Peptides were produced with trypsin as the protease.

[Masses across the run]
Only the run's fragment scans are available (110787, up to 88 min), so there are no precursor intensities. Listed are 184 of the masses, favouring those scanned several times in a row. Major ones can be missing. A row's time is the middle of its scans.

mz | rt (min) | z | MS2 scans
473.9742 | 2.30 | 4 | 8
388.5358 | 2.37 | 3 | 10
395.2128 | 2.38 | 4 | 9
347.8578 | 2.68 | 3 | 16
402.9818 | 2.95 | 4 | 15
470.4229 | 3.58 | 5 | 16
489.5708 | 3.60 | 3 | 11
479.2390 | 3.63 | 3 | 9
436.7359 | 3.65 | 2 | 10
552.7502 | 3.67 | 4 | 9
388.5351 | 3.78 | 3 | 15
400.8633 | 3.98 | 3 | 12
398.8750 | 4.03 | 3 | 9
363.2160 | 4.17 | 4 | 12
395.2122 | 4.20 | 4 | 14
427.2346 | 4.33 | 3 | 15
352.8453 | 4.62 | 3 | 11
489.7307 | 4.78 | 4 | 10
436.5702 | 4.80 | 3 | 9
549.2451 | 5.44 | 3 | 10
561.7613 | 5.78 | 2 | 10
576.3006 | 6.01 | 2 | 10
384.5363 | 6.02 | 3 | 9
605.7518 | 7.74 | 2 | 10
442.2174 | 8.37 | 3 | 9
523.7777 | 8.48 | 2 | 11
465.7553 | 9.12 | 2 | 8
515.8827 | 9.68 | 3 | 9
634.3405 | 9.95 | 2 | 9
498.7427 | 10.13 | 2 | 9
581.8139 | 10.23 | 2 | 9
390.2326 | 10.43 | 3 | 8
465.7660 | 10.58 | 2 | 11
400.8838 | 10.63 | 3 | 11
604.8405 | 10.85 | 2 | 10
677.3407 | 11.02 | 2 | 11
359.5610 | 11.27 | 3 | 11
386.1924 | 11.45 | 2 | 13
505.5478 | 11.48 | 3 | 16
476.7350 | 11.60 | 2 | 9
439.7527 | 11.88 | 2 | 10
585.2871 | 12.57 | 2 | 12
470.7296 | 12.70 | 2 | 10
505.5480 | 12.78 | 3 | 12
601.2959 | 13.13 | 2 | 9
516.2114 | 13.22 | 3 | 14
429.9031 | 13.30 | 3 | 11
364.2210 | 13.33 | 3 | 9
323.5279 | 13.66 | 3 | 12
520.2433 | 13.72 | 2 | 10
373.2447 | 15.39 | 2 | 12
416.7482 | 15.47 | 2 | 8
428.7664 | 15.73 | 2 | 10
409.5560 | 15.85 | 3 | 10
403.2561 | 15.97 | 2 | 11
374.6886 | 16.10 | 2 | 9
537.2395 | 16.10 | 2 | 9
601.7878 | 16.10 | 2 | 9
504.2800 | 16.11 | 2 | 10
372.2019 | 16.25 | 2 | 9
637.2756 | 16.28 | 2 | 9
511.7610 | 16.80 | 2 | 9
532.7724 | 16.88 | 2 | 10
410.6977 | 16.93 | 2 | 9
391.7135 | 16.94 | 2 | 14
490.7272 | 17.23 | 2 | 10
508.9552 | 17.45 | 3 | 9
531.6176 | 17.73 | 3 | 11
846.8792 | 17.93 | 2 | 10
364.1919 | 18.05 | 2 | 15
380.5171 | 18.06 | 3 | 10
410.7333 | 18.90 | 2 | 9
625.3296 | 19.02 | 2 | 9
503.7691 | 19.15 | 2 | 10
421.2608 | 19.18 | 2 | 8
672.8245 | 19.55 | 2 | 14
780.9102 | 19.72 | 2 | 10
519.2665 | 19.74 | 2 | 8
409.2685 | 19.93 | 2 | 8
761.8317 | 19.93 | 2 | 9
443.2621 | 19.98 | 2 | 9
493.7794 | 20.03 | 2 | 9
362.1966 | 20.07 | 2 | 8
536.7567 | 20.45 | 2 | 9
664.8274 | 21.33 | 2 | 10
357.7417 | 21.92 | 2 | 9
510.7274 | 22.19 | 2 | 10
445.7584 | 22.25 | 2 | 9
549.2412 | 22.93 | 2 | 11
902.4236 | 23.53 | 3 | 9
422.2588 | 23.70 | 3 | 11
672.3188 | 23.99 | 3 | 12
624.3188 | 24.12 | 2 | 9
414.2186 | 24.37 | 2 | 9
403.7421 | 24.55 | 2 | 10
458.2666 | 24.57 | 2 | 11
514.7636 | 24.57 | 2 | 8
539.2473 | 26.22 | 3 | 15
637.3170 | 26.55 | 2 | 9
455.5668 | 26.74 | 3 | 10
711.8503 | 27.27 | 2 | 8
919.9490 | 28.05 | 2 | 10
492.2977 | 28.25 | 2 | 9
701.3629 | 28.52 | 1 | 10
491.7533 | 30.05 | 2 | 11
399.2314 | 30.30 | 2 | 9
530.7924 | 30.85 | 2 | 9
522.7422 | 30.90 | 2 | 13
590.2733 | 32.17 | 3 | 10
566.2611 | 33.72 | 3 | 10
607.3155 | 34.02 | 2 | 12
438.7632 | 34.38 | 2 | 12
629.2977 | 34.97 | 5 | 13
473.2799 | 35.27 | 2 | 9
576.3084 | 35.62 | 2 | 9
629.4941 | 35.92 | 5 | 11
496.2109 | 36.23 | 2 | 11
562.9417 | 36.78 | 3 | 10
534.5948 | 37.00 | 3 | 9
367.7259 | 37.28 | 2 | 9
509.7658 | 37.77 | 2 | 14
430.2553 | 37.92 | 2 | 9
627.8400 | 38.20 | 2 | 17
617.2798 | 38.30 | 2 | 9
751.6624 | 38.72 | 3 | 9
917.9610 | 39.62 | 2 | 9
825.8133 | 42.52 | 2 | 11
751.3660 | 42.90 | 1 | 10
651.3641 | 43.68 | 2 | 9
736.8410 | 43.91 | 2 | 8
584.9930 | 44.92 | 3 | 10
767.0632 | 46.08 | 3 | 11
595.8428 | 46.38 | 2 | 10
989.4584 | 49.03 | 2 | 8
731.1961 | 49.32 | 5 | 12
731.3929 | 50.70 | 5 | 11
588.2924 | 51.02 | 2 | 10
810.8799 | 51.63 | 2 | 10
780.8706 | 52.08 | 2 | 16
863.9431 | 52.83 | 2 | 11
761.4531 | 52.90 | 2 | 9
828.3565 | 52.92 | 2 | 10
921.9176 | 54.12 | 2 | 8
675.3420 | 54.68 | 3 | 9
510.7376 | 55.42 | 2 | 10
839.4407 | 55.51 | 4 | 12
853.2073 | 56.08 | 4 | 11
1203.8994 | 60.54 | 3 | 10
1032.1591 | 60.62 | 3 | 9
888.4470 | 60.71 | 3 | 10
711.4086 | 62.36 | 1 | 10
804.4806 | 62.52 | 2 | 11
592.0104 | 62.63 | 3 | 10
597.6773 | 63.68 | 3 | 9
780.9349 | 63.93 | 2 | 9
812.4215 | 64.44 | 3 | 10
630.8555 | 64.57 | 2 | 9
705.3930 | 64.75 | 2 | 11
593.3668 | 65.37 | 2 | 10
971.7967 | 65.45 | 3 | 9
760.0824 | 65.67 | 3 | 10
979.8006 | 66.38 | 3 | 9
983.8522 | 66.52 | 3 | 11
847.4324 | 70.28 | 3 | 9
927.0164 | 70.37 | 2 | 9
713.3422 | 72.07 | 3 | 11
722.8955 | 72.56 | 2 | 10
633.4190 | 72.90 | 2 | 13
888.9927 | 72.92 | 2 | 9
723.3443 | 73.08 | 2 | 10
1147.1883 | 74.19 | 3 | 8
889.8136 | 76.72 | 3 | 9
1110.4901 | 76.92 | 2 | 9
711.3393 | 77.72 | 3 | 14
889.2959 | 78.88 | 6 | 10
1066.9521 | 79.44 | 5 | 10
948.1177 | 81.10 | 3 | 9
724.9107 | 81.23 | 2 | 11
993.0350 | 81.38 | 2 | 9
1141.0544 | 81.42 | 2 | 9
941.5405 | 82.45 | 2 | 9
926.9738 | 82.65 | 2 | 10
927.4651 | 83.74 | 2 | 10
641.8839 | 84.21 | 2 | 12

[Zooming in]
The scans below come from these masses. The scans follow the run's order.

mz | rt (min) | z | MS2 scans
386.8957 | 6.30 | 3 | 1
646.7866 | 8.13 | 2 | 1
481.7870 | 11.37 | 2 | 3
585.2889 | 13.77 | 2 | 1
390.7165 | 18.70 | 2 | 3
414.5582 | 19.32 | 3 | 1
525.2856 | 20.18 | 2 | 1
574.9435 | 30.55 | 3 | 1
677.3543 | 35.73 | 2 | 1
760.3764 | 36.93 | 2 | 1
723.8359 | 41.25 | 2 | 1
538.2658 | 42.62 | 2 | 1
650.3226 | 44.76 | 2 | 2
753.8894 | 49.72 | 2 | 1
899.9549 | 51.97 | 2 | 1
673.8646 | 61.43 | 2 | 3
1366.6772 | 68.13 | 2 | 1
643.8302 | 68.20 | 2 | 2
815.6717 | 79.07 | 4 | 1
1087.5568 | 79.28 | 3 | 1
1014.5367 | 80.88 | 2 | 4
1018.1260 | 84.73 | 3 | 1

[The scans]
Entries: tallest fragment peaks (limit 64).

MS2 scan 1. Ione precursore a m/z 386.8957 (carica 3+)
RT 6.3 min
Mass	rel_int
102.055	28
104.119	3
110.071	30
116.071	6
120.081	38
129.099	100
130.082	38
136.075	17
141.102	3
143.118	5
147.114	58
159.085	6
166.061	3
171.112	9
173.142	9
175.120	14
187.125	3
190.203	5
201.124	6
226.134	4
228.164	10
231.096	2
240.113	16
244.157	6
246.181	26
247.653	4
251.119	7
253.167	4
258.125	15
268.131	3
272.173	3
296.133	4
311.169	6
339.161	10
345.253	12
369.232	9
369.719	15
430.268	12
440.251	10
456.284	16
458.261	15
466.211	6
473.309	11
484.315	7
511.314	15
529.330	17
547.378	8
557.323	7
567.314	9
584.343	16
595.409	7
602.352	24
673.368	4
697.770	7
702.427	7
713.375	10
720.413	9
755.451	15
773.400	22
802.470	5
Peak assignments: y_1 +K = 147.114, y_2 +V = 246.181, y_3 +V = 345.253, y_4 +Q = 473.309, y_5 +E = 602.352, y_7 +TV = 802.470, b_4 = 458.261, b_5 +V = 557.323, y_4-NH3 = 456.284, y_5-H2O = 584.343, b_4-H2O = 440.251, a_4 = 430.268, E immonium = 102.055
Call: VKETVEQVVK, very strong, 99%

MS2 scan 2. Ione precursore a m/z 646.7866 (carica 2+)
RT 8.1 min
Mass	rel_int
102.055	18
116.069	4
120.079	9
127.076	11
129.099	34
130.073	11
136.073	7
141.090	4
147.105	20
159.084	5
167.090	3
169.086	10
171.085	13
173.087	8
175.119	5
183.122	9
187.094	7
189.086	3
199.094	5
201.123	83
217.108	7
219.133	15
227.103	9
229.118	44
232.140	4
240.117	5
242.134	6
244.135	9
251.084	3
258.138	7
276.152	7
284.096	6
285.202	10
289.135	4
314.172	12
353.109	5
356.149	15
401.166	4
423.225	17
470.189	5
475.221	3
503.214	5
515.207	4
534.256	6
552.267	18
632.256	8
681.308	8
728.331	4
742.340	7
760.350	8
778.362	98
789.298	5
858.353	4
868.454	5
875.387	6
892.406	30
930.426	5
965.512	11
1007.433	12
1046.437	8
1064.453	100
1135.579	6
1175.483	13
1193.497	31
Peak assignments: y_2 +EK = 276.152, y_3 +F = 423.225, y_4 +E = 552.267, y_5 +E = 681.308, y_6 +P = 778.362, y_7 +N = 892.406, y_8 +D = 1007.433, y_9 +G = 1064.453, y_10 +E = 1193.497, b_2 +VE = 229.118, b_4 +GD = 401.166, b_5 +N = 515.207, y_4-H2O = 534.256, y_6-H2O = 760.350, y_7-NH3 = 875.387, y_9-H2O = 1046.437, y_10-H2O = 1175.483, a_2 = 201.123, int(PE) = 227.103, int(NPEE) = 470.189, int(PEEF) = 503.214, int(PEEFE) = 632.256, E immonium = 102.055, F immonium = 120.079
Call: VEGDNPEEFEK, very strong, 99%

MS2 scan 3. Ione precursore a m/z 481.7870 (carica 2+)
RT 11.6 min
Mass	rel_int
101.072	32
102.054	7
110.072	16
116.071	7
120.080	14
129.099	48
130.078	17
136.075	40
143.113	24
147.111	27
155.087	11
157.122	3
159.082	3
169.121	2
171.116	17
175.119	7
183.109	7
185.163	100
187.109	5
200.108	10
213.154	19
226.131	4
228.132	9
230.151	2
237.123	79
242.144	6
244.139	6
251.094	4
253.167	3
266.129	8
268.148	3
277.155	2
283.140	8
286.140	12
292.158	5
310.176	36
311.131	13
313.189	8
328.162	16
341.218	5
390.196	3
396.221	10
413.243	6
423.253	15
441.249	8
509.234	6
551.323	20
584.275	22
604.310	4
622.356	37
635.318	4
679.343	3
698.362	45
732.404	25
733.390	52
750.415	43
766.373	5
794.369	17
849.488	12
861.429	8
Peak assignments: y_1 +K = 147.111, y_2 +Y = 310.176, y_3 +I = 423.253, y_5 +GA = 551.323, y_6 +A = 622.356, y_7 +Q = 750.415, y_8 +V = 849.488, b_3 +LVQ = 341.218, y_7-NH3 = 733.390, a_2 = 185.163, int(AGAI) = 313.189, int(QAGA) = 328.162, Q immonium = 101.072, Y immonium = 136.075
Call: LVQAGAIYK, very strong, 99%

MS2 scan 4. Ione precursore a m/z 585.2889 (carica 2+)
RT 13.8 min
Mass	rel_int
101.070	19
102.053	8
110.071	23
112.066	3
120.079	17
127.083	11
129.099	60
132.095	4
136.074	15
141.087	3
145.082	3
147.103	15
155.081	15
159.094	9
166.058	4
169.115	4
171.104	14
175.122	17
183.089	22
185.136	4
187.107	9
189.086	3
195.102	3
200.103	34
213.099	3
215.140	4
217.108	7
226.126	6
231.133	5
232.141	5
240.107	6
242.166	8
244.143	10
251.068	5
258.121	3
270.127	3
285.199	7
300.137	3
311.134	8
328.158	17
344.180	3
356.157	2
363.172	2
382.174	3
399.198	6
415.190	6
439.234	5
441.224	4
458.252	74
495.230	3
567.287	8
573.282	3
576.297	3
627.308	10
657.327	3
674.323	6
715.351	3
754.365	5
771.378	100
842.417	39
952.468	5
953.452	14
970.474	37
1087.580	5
Peak assignments: y_1 +R = 175.122, y_3 +PW = 458.252, y_4 +D = 573.282, y_5 +T = 674.323, y_6 +P = 771.378, y_7 +A = 842.417, y_8 +Q = 970.474, b_2 +AQ = 200.103, b_3 +Q = 328.158, b_4 +A = 399.198, y_3-NH3 = 441.224, y_8-H2O = 952.468, y_8-NH3 = 953.452, b_3-NH3 = 311.134, b_4-NH3 = 382.174, Q immonium = 101.070, W immonium = 159.094
Call: AQQAPTDPWR, very strong, 99%

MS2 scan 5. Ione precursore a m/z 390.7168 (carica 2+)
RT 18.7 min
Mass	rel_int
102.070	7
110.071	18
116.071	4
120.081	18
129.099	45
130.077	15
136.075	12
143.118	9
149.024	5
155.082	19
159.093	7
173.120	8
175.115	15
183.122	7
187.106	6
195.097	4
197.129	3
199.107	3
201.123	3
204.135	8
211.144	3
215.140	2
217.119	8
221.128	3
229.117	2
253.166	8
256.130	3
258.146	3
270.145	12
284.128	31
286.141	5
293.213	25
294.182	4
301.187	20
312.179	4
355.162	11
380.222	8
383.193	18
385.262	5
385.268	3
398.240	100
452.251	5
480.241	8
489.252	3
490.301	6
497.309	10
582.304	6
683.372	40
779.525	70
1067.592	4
Peak assignments: y_2 +GK = 204.135, y_3 +P = 301.187, y_4 +P = 398.240, y_5 +V = 497.309, y_7 +GE = 683.372, b_2 +PG = 155.082, b_4 +EV = 383.193, b_5 +P = 480.241, y_2-NH3 = 187.106, a_3 = 256.130, a_5 = 452.251, int(VP) = 197.129, int(EV-CO) = 201.123, int(EV) = 229.117, int(GEV) = 286.141, int(VPP) = 294.182
Call: PGEVPPGK, very strong, 99%

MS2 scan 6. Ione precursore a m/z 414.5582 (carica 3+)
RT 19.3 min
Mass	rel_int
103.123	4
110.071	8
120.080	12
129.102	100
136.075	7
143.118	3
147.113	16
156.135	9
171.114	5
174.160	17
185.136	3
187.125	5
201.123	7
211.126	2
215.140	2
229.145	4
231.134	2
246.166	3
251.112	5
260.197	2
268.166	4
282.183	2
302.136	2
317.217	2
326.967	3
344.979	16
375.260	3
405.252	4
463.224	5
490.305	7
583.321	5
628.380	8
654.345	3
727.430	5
Peak assignments: -
Call: none found

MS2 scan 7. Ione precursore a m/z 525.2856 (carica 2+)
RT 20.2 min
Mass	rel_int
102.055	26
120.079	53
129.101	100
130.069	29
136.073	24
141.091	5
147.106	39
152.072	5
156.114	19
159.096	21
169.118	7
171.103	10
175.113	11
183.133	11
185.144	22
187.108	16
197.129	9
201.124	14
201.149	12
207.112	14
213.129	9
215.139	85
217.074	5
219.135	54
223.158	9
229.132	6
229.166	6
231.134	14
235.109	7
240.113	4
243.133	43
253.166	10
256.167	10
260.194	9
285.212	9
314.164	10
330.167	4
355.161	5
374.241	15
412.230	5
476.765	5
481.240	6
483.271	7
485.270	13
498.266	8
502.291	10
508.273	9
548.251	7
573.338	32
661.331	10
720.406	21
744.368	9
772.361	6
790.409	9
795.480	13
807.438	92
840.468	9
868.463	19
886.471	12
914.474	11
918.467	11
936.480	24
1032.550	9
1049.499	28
Peak assignments: y_3 +NLK = 374.241, y_5 +AQ = 573.338, y_6 +F = 720.406, y_7 +S = 807.438, y_8 +E = 936.480, b_2 +LE = 243.133, b_3 +S = 330.167, y_4-NH3 = 485.270, y_7-NH3 = 790.409, y_8-H2O = 918.467, b_7-H2O = 772.361, a_2 = 215.139, E immonium = 102.055, F immonium = 120.079
Call: LESFAQNLK, very strong, 99%

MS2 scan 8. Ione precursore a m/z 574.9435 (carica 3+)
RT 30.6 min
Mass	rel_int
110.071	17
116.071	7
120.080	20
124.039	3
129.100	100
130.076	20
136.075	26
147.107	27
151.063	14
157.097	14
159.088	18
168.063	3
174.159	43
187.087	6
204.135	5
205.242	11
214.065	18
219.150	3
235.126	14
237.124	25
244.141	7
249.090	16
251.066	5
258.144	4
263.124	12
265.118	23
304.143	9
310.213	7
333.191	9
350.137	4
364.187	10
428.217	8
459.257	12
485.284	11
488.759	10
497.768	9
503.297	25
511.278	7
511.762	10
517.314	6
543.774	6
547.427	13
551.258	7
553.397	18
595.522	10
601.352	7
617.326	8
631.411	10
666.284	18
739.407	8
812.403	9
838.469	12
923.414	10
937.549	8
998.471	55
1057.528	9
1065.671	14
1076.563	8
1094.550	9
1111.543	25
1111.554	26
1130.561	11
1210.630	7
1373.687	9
Peak assignments: y_2 +WK = 333.191, y_6 = 812.403, y_8 +GE = 998.471, y_9 +I = 1111.554, y_10 +V = 1210.630, y_11 +Y = 1373.687, b_2 +TM(ox) = 249.090, b_3 +T = 350.137, y_1-H2O = 129.100, H immonium = 110.071, Y immonium = 136.075
Call: TM(ox)TYVIGENHDLWK, strong, 95%

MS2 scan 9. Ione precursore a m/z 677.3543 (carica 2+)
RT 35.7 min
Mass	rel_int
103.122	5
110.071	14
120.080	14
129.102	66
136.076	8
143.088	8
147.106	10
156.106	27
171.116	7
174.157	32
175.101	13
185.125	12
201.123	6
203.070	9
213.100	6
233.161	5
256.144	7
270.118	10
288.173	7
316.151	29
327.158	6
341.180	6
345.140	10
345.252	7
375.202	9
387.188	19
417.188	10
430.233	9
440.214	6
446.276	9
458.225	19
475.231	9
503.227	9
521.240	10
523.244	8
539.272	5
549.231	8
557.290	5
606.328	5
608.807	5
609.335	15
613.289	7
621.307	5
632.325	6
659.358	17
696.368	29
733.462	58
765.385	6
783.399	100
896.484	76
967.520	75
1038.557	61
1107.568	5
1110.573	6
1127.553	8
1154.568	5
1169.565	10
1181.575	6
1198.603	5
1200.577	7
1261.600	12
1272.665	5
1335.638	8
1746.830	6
Peak assignments: y_4 = 446.276, y_5 +Y = 609.335, y_6 +S = 696.368, y_7 +S = 783.399, y_8 +L = 896.484, y_9 +A = 967.520, y_10 +A = 1038.557, b_3 +SDI = 316.151, b_4 +A = 387.188, b_5 +A = 458.225, y_7-H2O = 765.385, b_5-H2O = 440.214, a_5 = 430.233, int(LS) = 201.123, Y immonium = 136.076
Call: SDIAALSSYGTIR, very strong, 99%

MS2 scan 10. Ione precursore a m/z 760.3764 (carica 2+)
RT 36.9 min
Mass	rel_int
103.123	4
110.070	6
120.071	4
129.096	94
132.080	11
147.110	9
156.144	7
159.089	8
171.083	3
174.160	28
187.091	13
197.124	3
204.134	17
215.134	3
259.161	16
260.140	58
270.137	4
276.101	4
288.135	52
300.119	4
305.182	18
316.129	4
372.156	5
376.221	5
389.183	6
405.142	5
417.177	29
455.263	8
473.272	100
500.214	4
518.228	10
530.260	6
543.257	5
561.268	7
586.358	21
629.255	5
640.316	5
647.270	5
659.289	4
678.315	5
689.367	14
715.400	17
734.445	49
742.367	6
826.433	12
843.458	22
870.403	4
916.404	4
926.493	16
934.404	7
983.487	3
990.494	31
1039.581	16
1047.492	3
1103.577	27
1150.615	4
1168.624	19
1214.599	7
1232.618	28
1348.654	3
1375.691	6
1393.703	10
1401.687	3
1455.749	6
Peak assignments: y_1 +K = 147.110, y_2 +G = 204.134, y_3 +T = 305.182, y_4 +A = 376.221, y_5 +P = 473.272, y_6 +L = 586.358, y_7 +E = 715.400, y_8 +Q = 843.458, y_9 +M(ox) = 990.494, y_10 +L = 1103.577, y_11 +E = 1232.618, b_2 +TW = 288.135, b_3 +E = 417.177, b_4 +L = 530.260, b_7 +M(ox)QE = 934.404, b_8 +L = 1047.492, y_5-H2O = 455.263, y_8-NH3 = 826.433, y_9-CH4SO = 926.493, y_10-CH4SO = 1039.581, y_11-CH4SO = 1168.624, y_11-H2O = 1214.599, b_5-H2O = 659.289, b_7-CH4SO = 870.403, b_8-CH4SO = 983.487, a_2 = 260.140, a_3 = 389.183, int(M(ox)Q) = 276.101, int(WE) = 316.129, int(M(ox)QE) = 405.142, int(ELM(ox)Q) = 518.228
Call: TWELM(ox)QELPATGK, very strong, 99%

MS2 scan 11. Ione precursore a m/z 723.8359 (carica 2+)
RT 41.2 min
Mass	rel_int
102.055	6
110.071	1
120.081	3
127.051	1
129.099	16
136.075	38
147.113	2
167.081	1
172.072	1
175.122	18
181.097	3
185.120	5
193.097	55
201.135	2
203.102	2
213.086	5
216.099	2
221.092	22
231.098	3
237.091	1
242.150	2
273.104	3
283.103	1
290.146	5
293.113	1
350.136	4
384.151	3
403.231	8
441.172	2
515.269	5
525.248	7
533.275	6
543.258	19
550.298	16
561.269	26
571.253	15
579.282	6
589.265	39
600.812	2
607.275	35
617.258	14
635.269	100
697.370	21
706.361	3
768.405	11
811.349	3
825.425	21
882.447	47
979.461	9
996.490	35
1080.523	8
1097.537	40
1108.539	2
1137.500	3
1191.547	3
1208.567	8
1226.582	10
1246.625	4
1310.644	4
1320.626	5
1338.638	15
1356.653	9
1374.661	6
Peak assignments: y_1 +R = 175.122, y_2 +D = 290.146, y_3 +L = 403.231, y_4 +F = 550.298, y_5 +F = 697.370, y_6 +A = 768.405, y_7 +G = 825.425, y_8 +G = 882.447, y_9 +N = 996.490, y_10 +T = 1097.537, y_11 +E = 1226.582, b_2 +GY = 221.092, b_3 +E = 350.136, y_4-NH3 = 533.275, y_9-NH3 = 979.461, y_11-H2O = 1208.567, a_2 = 193.097, int(NG) = 172.072, int(ET-CO) = 203.102, int(ET-H2O) = 213.086, int(TN) = 216.099, int(ET) = 231.098, int(YE) = 293.113, E immonium = 102.055, F immonium = 120.081, Y immonium = 136.075
Call: GYETNGGAFFLDR, very strong, 99%

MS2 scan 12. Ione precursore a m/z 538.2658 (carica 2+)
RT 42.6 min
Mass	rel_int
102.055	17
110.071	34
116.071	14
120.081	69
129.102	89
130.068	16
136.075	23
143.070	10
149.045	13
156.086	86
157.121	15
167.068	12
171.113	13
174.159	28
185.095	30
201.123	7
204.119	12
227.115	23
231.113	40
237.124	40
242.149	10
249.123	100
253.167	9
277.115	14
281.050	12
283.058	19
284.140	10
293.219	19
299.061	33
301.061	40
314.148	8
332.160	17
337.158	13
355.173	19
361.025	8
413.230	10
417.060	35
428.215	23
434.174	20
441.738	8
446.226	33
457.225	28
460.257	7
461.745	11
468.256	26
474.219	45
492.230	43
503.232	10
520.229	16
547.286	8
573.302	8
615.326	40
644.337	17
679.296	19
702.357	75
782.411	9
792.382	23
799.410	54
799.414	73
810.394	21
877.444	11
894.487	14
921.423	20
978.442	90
Peak assignments: y_2 +AH = 227.115, y_3 +Q = 355.173, y_4 +I = 468.256, y_5 +F = 615.326, y_6 +S = 702.357, y_7 +P = 799.410, b_2 +EF = 277.115, a_1 = 102.055, a_2 = 249.123, int(FPS-H2O) = 314.148, int(FPS) = 332.160, int(FIQA) = 460.257, int(PSFIQ) = 573.302, int(PSFIQA) = 644.337, H immonium = 110.071, F immonium = 120.081
Call: EFPSFIQAH, very strong, 99%

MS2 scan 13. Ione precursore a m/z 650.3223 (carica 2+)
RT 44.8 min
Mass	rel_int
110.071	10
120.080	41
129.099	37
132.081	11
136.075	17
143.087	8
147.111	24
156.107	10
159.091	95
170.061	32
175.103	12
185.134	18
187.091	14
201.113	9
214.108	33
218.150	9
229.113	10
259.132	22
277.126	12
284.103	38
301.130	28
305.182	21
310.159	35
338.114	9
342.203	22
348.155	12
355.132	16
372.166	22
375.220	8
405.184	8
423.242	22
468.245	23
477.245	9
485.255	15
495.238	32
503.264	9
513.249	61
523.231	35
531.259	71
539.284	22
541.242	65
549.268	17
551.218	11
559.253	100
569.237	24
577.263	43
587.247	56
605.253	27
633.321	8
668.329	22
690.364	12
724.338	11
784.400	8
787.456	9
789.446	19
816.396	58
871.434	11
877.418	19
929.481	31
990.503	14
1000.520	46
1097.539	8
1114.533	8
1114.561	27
Peak assignments: y_1 +K = 147.111, y_2 +A = 218.150, y_3 +S = 305.182, y_4 +Y = 468.245, y_5 +A = 539.284, y_6 +E = 668.329, b_2 +WN = 301.130, b_3 +A = 372.166, b_4 +L = 485.255, b_2-NH3 = 284.103, int(FEA) = 348.155, F immonium = 120.080, Y immonium = 136.075, W immonium = 159.091
Call: WNALFEAYSAK, very strong, 99%

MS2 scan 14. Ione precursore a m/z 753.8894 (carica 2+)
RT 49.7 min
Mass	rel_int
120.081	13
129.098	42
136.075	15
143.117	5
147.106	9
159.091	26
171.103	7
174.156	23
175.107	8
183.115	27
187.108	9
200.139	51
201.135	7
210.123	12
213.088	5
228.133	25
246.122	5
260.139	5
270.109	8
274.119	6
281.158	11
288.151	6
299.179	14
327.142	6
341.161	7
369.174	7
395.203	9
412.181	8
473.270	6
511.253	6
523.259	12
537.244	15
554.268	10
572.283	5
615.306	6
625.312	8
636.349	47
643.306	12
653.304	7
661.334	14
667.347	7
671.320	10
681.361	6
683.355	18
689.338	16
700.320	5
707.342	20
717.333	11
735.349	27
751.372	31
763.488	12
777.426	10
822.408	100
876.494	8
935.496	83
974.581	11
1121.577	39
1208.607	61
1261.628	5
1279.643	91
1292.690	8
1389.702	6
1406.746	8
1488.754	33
Peak assignments: y_3 +YGR = 395.203, y_4 +Q = 523.259, y_5 +I = 636.349, y_6 +D = 751.372, y_7 +A = 822.408, y_8 +I = 935.496, y_9 +W = 1121.577, y_10 +S = 1208.607, y_11 +A = 1279.643, b_2 +QV = 228.133, b_5 +ASW = 572.283, y_11-H2O = 1261.628, b_2-H2O = 210.123, b_3-H2O = 281.158, b_4-NH3 = 369.174, b_5-H2O = 554.268, b_6-H2O = 667.347, a_2 = 200.139, int(SW-CO) = 246.122, int(SW) = 274.119, Y immonium = 136.075, W immonium = 159.091
Call: QVASWIADIQYGR, very strong, 99%

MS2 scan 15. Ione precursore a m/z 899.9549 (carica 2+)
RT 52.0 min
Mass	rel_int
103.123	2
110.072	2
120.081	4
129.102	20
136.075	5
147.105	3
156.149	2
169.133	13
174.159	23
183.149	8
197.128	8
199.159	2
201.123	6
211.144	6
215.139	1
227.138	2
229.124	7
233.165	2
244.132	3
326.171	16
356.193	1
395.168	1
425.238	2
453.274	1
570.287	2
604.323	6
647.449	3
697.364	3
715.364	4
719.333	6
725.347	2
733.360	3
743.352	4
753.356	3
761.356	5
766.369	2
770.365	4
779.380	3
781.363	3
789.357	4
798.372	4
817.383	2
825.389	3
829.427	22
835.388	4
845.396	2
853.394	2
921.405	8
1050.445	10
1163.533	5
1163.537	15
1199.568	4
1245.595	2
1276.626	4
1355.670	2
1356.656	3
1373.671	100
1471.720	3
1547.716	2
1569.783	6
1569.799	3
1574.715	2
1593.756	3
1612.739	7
Peak assignments: y_4 = 604.323, y_7 +SDD = 921.405, y_8 +E = 1050.445, y_9 +L = 1163.533, y_10 +I = 1276.626, y_11 +P = 1373.671, y_13 +PV = 1569.783, b_3 +DLP = 326.171, b_4 +V = 425.238, y_11-H2O = 1355.670, y_11-NH3 = 1356.656, a_2 = 201.123, int(PV-CO) = 169.133, int(LP-CO) = 183.149, int(PV) = 197.128, int(LP) = 211.144
Call: DLPVPILESDDKWDR selected as M+1, very strong, 99%

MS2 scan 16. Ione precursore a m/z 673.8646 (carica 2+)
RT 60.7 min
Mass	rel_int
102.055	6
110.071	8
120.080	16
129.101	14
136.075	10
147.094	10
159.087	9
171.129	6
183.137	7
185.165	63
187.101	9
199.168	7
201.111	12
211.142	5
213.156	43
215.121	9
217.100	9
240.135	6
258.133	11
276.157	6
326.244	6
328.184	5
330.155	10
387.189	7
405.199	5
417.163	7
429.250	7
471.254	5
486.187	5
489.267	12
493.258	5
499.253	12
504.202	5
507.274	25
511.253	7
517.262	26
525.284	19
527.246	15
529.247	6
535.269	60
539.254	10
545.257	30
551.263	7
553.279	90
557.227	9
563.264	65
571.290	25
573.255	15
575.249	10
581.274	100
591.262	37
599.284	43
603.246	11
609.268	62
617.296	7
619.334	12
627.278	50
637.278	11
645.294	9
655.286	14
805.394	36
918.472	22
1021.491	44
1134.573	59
Peak assignments: y_2 +EK = 276.157, y_3 +E = 405.199, y_5 +TL = 619.334, y_7 +GE = 805.394, y_8 +I = 918.472, y_9 +C = 1021.491, y_9(2+) = 511.253, y_10 +L = 1134.573, b_2 +VI = 213.156, b_3 +L = 326.244, b_4 +C = 429.250, y_1-H2O = 129.101, y_3-H2O = 387.189, a_2 = 185.165, E immonium = 102.055
Call: VILCIGETLEEK, very strong, 99%

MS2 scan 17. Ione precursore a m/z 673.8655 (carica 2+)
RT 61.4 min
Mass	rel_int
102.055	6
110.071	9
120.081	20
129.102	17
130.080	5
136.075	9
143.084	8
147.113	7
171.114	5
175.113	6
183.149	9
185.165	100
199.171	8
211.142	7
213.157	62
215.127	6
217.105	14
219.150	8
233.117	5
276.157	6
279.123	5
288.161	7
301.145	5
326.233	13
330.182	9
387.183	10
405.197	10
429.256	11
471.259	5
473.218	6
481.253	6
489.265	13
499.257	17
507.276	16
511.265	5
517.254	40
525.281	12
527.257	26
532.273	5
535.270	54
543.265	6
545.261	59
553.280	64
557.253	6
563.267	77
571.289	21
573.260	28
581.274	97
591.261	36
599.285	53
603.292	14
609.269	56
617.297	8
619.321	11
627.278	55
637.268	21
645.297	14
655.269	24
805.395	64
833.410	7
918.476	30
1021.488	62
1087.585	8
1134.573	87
The same precursor as scan 16. Shared peaks include that scan's b_4, y_2, y_3, y_5, y_7, y_8, y_9 and y_10.
Peak assignments: y_1 +K = 147.113, y_2 +E = 276.157, y_3 +E = 405.197, y_5 +TL = 619.321, y_7 +GE = 805.395, y_8 +I = 918.476, y_9 +C = 1021.488, y_10 +L = 1134.573, b_2 +VI = 213.157, b_4 +LC = 429.256, y_1-H2O = 129.102, y_3-H2O = 387.183, a_2 = 185.165, int(ILC) = 330.182, E immonium = 102.055
Call: VILCIGETLEEK, very strong, 99%

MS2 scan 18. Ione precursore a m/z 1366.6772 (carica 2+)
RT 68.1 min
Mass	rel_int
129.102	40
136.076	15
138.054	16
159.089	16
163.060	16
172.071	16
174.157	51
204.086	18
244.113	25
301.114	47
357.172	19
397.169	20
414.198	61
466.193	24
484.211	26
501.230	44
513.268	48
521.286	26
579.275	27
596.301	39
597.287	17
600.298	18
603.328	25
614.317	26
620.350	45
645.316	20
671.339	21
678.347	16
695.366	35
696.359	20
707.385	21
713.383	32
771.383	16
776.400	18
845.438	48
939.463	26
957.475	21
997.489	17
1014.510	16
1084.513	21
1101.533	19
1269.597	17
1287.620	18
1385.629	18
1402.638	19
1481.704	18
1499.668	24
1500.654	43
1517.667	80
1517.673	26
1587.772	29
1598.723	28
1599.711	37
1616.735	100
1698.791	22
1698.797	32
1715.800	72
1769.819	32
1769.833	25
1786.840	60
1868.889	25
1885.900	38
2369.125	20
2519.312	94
Peak assignments: -
Call: no reliable match

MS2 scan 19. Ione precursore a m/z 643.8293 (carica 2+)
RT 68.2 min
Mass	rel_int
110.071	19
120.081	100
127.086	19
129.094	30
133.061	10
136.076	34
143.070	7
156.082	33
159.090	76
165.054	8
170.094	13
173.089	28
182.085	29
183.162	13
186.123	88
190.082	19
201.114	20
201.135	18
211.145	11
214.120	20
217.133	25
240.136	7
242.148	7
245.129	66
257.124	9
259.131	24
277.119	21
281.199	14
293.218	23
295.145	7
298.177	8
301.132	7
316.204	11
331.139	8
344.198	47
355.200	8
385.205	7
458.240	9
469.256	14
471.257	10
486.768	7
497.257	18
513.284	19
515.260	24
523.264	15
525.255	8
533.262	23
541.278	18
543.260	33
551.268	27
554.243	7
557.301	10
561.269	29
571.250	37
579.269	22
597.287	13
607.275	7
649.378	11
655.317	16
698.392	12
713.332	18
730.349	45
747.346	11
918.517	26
Peak assignments: y_2 +NG = 190.082, y_7 = 730.349, b_2 +NV = 214.120, b_4 +PF = 458.240, b_5 +V = 557.301, y_7-NH3 = 713.332, a_2 = 186.123, int(PIS) = 298.177, int(SGW) = 331.139, int(VPF) = 344.198, int(PISG) = 355.200, int(PISGW) = 541.278, int(PISGWN) = 655.317, F immonium = 120.081, W immonium = 159.090
Call: NVPFVPISGWNG, weak, 50%

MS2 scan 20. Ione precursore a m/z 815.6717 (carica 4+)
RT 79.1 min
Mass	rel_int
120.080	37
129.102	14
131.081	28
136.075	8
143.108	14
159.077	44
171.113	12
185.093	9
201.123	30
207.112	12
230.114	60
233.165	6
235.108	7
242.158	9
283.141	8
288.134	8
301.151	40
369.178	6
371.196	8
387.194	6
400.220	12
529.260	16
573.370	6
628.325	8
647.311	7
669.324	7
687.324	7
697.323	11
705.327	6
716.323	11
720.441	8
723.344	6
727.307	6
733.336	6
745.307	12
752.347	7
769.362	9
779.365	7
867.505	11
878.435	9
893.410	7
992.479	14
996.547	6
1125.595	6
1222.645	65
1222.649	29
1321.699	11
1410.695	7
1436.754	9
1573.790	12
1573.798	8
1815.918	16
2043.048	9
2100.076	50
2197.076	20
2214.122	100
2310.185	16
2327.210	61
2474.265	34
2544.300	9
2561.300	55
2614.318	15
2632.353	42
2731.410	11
Peak assignments: y_5 = 573.370, y_6 +F = 720.441, y_7 +F = 867.505, y_8 +E = 996.547, y_9 +E = 1125.595, y_10 +P = 1222.645, y_11 +V = 1321.699, y_12 +D = 1436.754, y_13 +H = 1573.798, y_15 +IE = 1815.918, y_17 +NI = 2043.048, y_18 +G = 2100.076, y_19 +N = 2214.122, y_20 +L = 2327.210, y_21 +F = 2474.265, y_22 +S = 2561.300, y_23 +A = 2632.353, y_24 +V = 2731.410, b_2 +SA = 159.077, b_3 +A = 230.114, b_4 +A = 301.151, b_5 +V = 400.220, b_6 +E = 529.260, b_7 +V = 628.325, y_1-H2O = 129.102, y_19-NH3 = 2197.076, y_20-NH3 = 2310.185, y_22-NH3 = 2544.300, y_23-H2O = 2614.318, b_4-H2O = 283.141, a_2 = 131.081, int(AV) = 171.113, int(SF-CO) = 207.112, int(SF) = 235.108, F immonium = 120.080
Call: SAAAVEVASFLNGNIIEHDVPEEFFANLKK, very strong, 99%

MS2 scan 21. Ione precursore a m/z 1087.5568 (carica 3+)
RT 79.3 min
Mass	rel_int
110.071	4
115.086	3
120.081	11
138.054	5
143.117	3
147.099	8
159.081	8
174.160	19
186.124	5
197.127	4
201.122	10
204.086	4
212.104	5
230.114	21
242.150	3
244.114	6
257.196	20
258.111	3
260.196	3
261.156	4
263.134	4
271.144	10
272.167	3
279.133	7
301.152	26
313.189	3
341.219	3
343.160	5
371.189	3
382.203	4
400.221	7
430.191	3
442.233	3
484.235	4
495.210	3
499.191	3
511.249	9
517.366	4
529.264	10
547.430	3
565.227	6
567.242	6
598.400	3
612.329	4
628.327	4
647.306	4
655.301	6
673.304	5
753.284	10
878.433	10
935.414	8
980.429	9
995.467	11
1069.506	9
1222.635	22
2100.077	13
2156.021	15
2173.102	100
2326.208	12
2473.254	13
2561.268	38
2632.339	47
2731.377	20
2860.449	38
Peak assignments: y_10 = 1222.635, y_18 = 2100.077, y_22 = 2561.268, y_23 +A = 2632.339, y_24 +V = 2731.377, y_25 +E = 2860.449, b_3 +SAA = 230.114, b_4 +A = 301.152, b_5 +V = 400.221, b_6 +E = 529.264, b_7 +V = 628.327, y_2-H2O = 257.196, b_3-H2O = 212.104, b_5-H2O = 382.203, b_6-H2O = 511.249, int(VP) = 197.127, int(AAV) = 242.150, int(AAAV) = 313.189, int(NII) = 341.219, H immonium = 110.071, F immonium = 120.081
Call: SAAAVEVASFLNGNIIEHDVPEEFFANLKK selected as M+1, weak, 55%; alternatively SAAAVEVASFLN(deam)GNIIEHDVPEEFFANLKK, very weak, 30%

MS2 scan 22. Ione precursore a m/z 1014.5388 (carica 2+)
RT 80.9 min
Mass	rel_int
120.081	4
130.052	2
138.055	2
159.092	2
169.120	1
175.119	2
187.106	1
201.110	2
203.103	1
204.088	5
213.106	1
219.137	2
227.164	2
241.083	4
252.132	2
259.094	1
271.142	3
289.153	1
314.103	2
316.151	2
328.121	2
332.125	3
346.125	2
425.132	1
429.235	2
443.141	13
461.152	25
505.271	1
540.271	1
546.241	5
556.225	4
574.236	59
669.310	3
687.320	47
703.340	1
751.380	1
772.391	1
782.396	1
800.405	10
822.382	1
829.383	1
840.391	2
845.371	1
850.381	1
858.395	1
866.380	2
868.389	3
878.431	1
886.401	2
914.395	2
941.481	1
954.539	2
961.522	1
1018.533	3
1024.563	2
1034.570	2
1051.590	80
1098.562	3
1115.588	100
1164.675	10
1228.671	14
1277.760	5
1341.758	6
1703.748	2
Peak assignments: y_1 +R = 175.119, y_5 = 505.271, y_7 +M(ox)V = 751.380, y_9 +PI = 961.522, y_10 +G = 1018.533, y_11 +P = 1115.588, y_12 +I = 1228.671, y_13 +L = 1341.758, b_1 +(ac)-S = 130.052, b_2 +E = 259.094, b_3 +S = 346.125, b_4 +D = 461.152, b_5 +L = 574.236, b_6 +L = 687.320, b_7 +L = 800.405, y_10-CH4SO = 954.539, y_11-CH4SO = 1051.590, y_11-NH3 = 1098.562, y_12-CH4SO = 1164.675, y_13-CH4SO = 1277.760, b_2-H2O = 241.083, b_4-H2O = 443.141, b_5-H2O = 556.225, b_6-H2O = 669.310, b_7-H2O = 782.396, a_5 = 546.241, int(VS) = 187.106, int(PGP) = 252.132, int(SDL) = 316.151, int(SDLL) = 429.235
Call: (ac)-SESDLLLIPGPIM(ox)VSSGVR, very strong, 99%

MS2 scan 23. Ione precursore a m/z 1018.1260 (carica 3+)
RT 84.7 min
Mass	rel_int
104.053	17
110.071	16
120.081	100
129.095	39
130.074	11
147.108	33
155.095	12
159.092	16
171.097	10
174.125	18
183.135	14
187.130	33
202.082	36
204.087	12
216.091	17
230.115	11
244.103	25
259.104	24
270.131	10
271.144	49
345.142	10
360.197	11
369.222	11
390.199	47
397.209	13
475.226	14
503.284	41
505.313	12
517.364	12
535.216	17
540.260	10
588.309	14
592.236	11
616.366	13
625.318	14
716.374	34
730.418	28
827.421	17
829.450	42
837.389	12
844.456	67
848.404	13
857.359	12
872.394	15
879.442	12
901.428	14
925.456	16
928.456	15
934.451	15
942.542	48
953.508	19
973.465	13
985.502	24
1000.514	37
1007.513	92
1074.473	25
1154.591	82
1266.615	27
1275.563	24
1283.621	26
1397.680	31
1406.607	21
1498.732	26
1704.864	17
Peak assignments: y_3 +NEK = 390.199, y_4 +L = 503.284, y_5 +L = 616.366, y_6 +N = 730.418, y_7 +N = 844.456, y_8 +Y = 1007.513, y_9 +F = 1154.591, y_10 +E = 1283.621, y_11 +N = 1397.680, y_12 +T = 1498.732, b_2 +NS = 202.082, b_3 +G = 259.104, b_5 +FE = 535.216, b_6 +G = 592.236, b_11 = 1074.473, b_13 +SN = 1275.563, b_14 +M = 1406.607, y_7-NH3 = 827.421, y_10-NH3 = 1266.615, b_8-H2O = 857.359, int(AAS) = 230.115, int(TNE) = 345.142, M immonium = 104.053, F immonium = 120.081, W immonium = 159.092
Call: NSGFEGPWGAASNMFTNEFYNNLLNEK selected as M+1, very strong, 98%

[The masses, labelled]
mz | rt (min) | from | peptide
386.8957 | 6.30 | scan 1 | VKETVEQVVK
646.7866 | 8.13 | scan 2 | VEGDNPEEFEK
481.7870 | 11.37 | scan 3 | LVQAGAIYK
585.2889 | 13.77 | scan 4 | AQQAPTDPWR
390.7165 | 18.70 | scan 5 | PGEVPPGK
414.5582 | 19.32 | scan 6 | unlabelled
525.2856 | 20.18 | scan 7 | LESFAQNLK
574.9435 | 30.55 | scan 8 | TM(ox)TYVIGENHDLWK
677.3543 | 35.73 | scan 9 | SDIAALSSYGTIR
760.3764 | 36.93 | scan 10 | TWELM(ox)QELPATGK
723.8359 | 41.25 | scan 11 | GYETNGGAFFLDR
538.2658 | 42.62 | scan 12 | EFPSFIQAH
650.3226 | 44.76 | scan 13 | WNALFEAYSAK
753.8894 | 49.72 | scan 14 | QVASWIADIQYGR
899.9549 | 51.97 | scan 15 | DLPVPILESDDKWDR selected as M+1
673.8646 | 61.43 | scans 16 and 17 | VILCIGETLEEK
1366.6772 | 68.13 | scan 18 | unlabelled
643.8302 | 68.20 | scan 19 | NVPFVPISGWNG (only a guess)
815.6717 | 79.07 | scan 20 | SAAAVEVASFLNGNIIEHDVPEEFFANLKK
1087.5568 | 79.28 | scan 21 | SAAAVEVASFLNGNIIEHDVPEEFFANLKK selected as M+1 (uncertain)
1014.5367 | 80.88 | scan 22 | (ac)-SESDLLLIPGPIM(ox)VSSGVR
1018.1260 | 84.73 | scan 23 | NSGFEGPWGAASNMFTNEFYNNLLNEK selected as M+1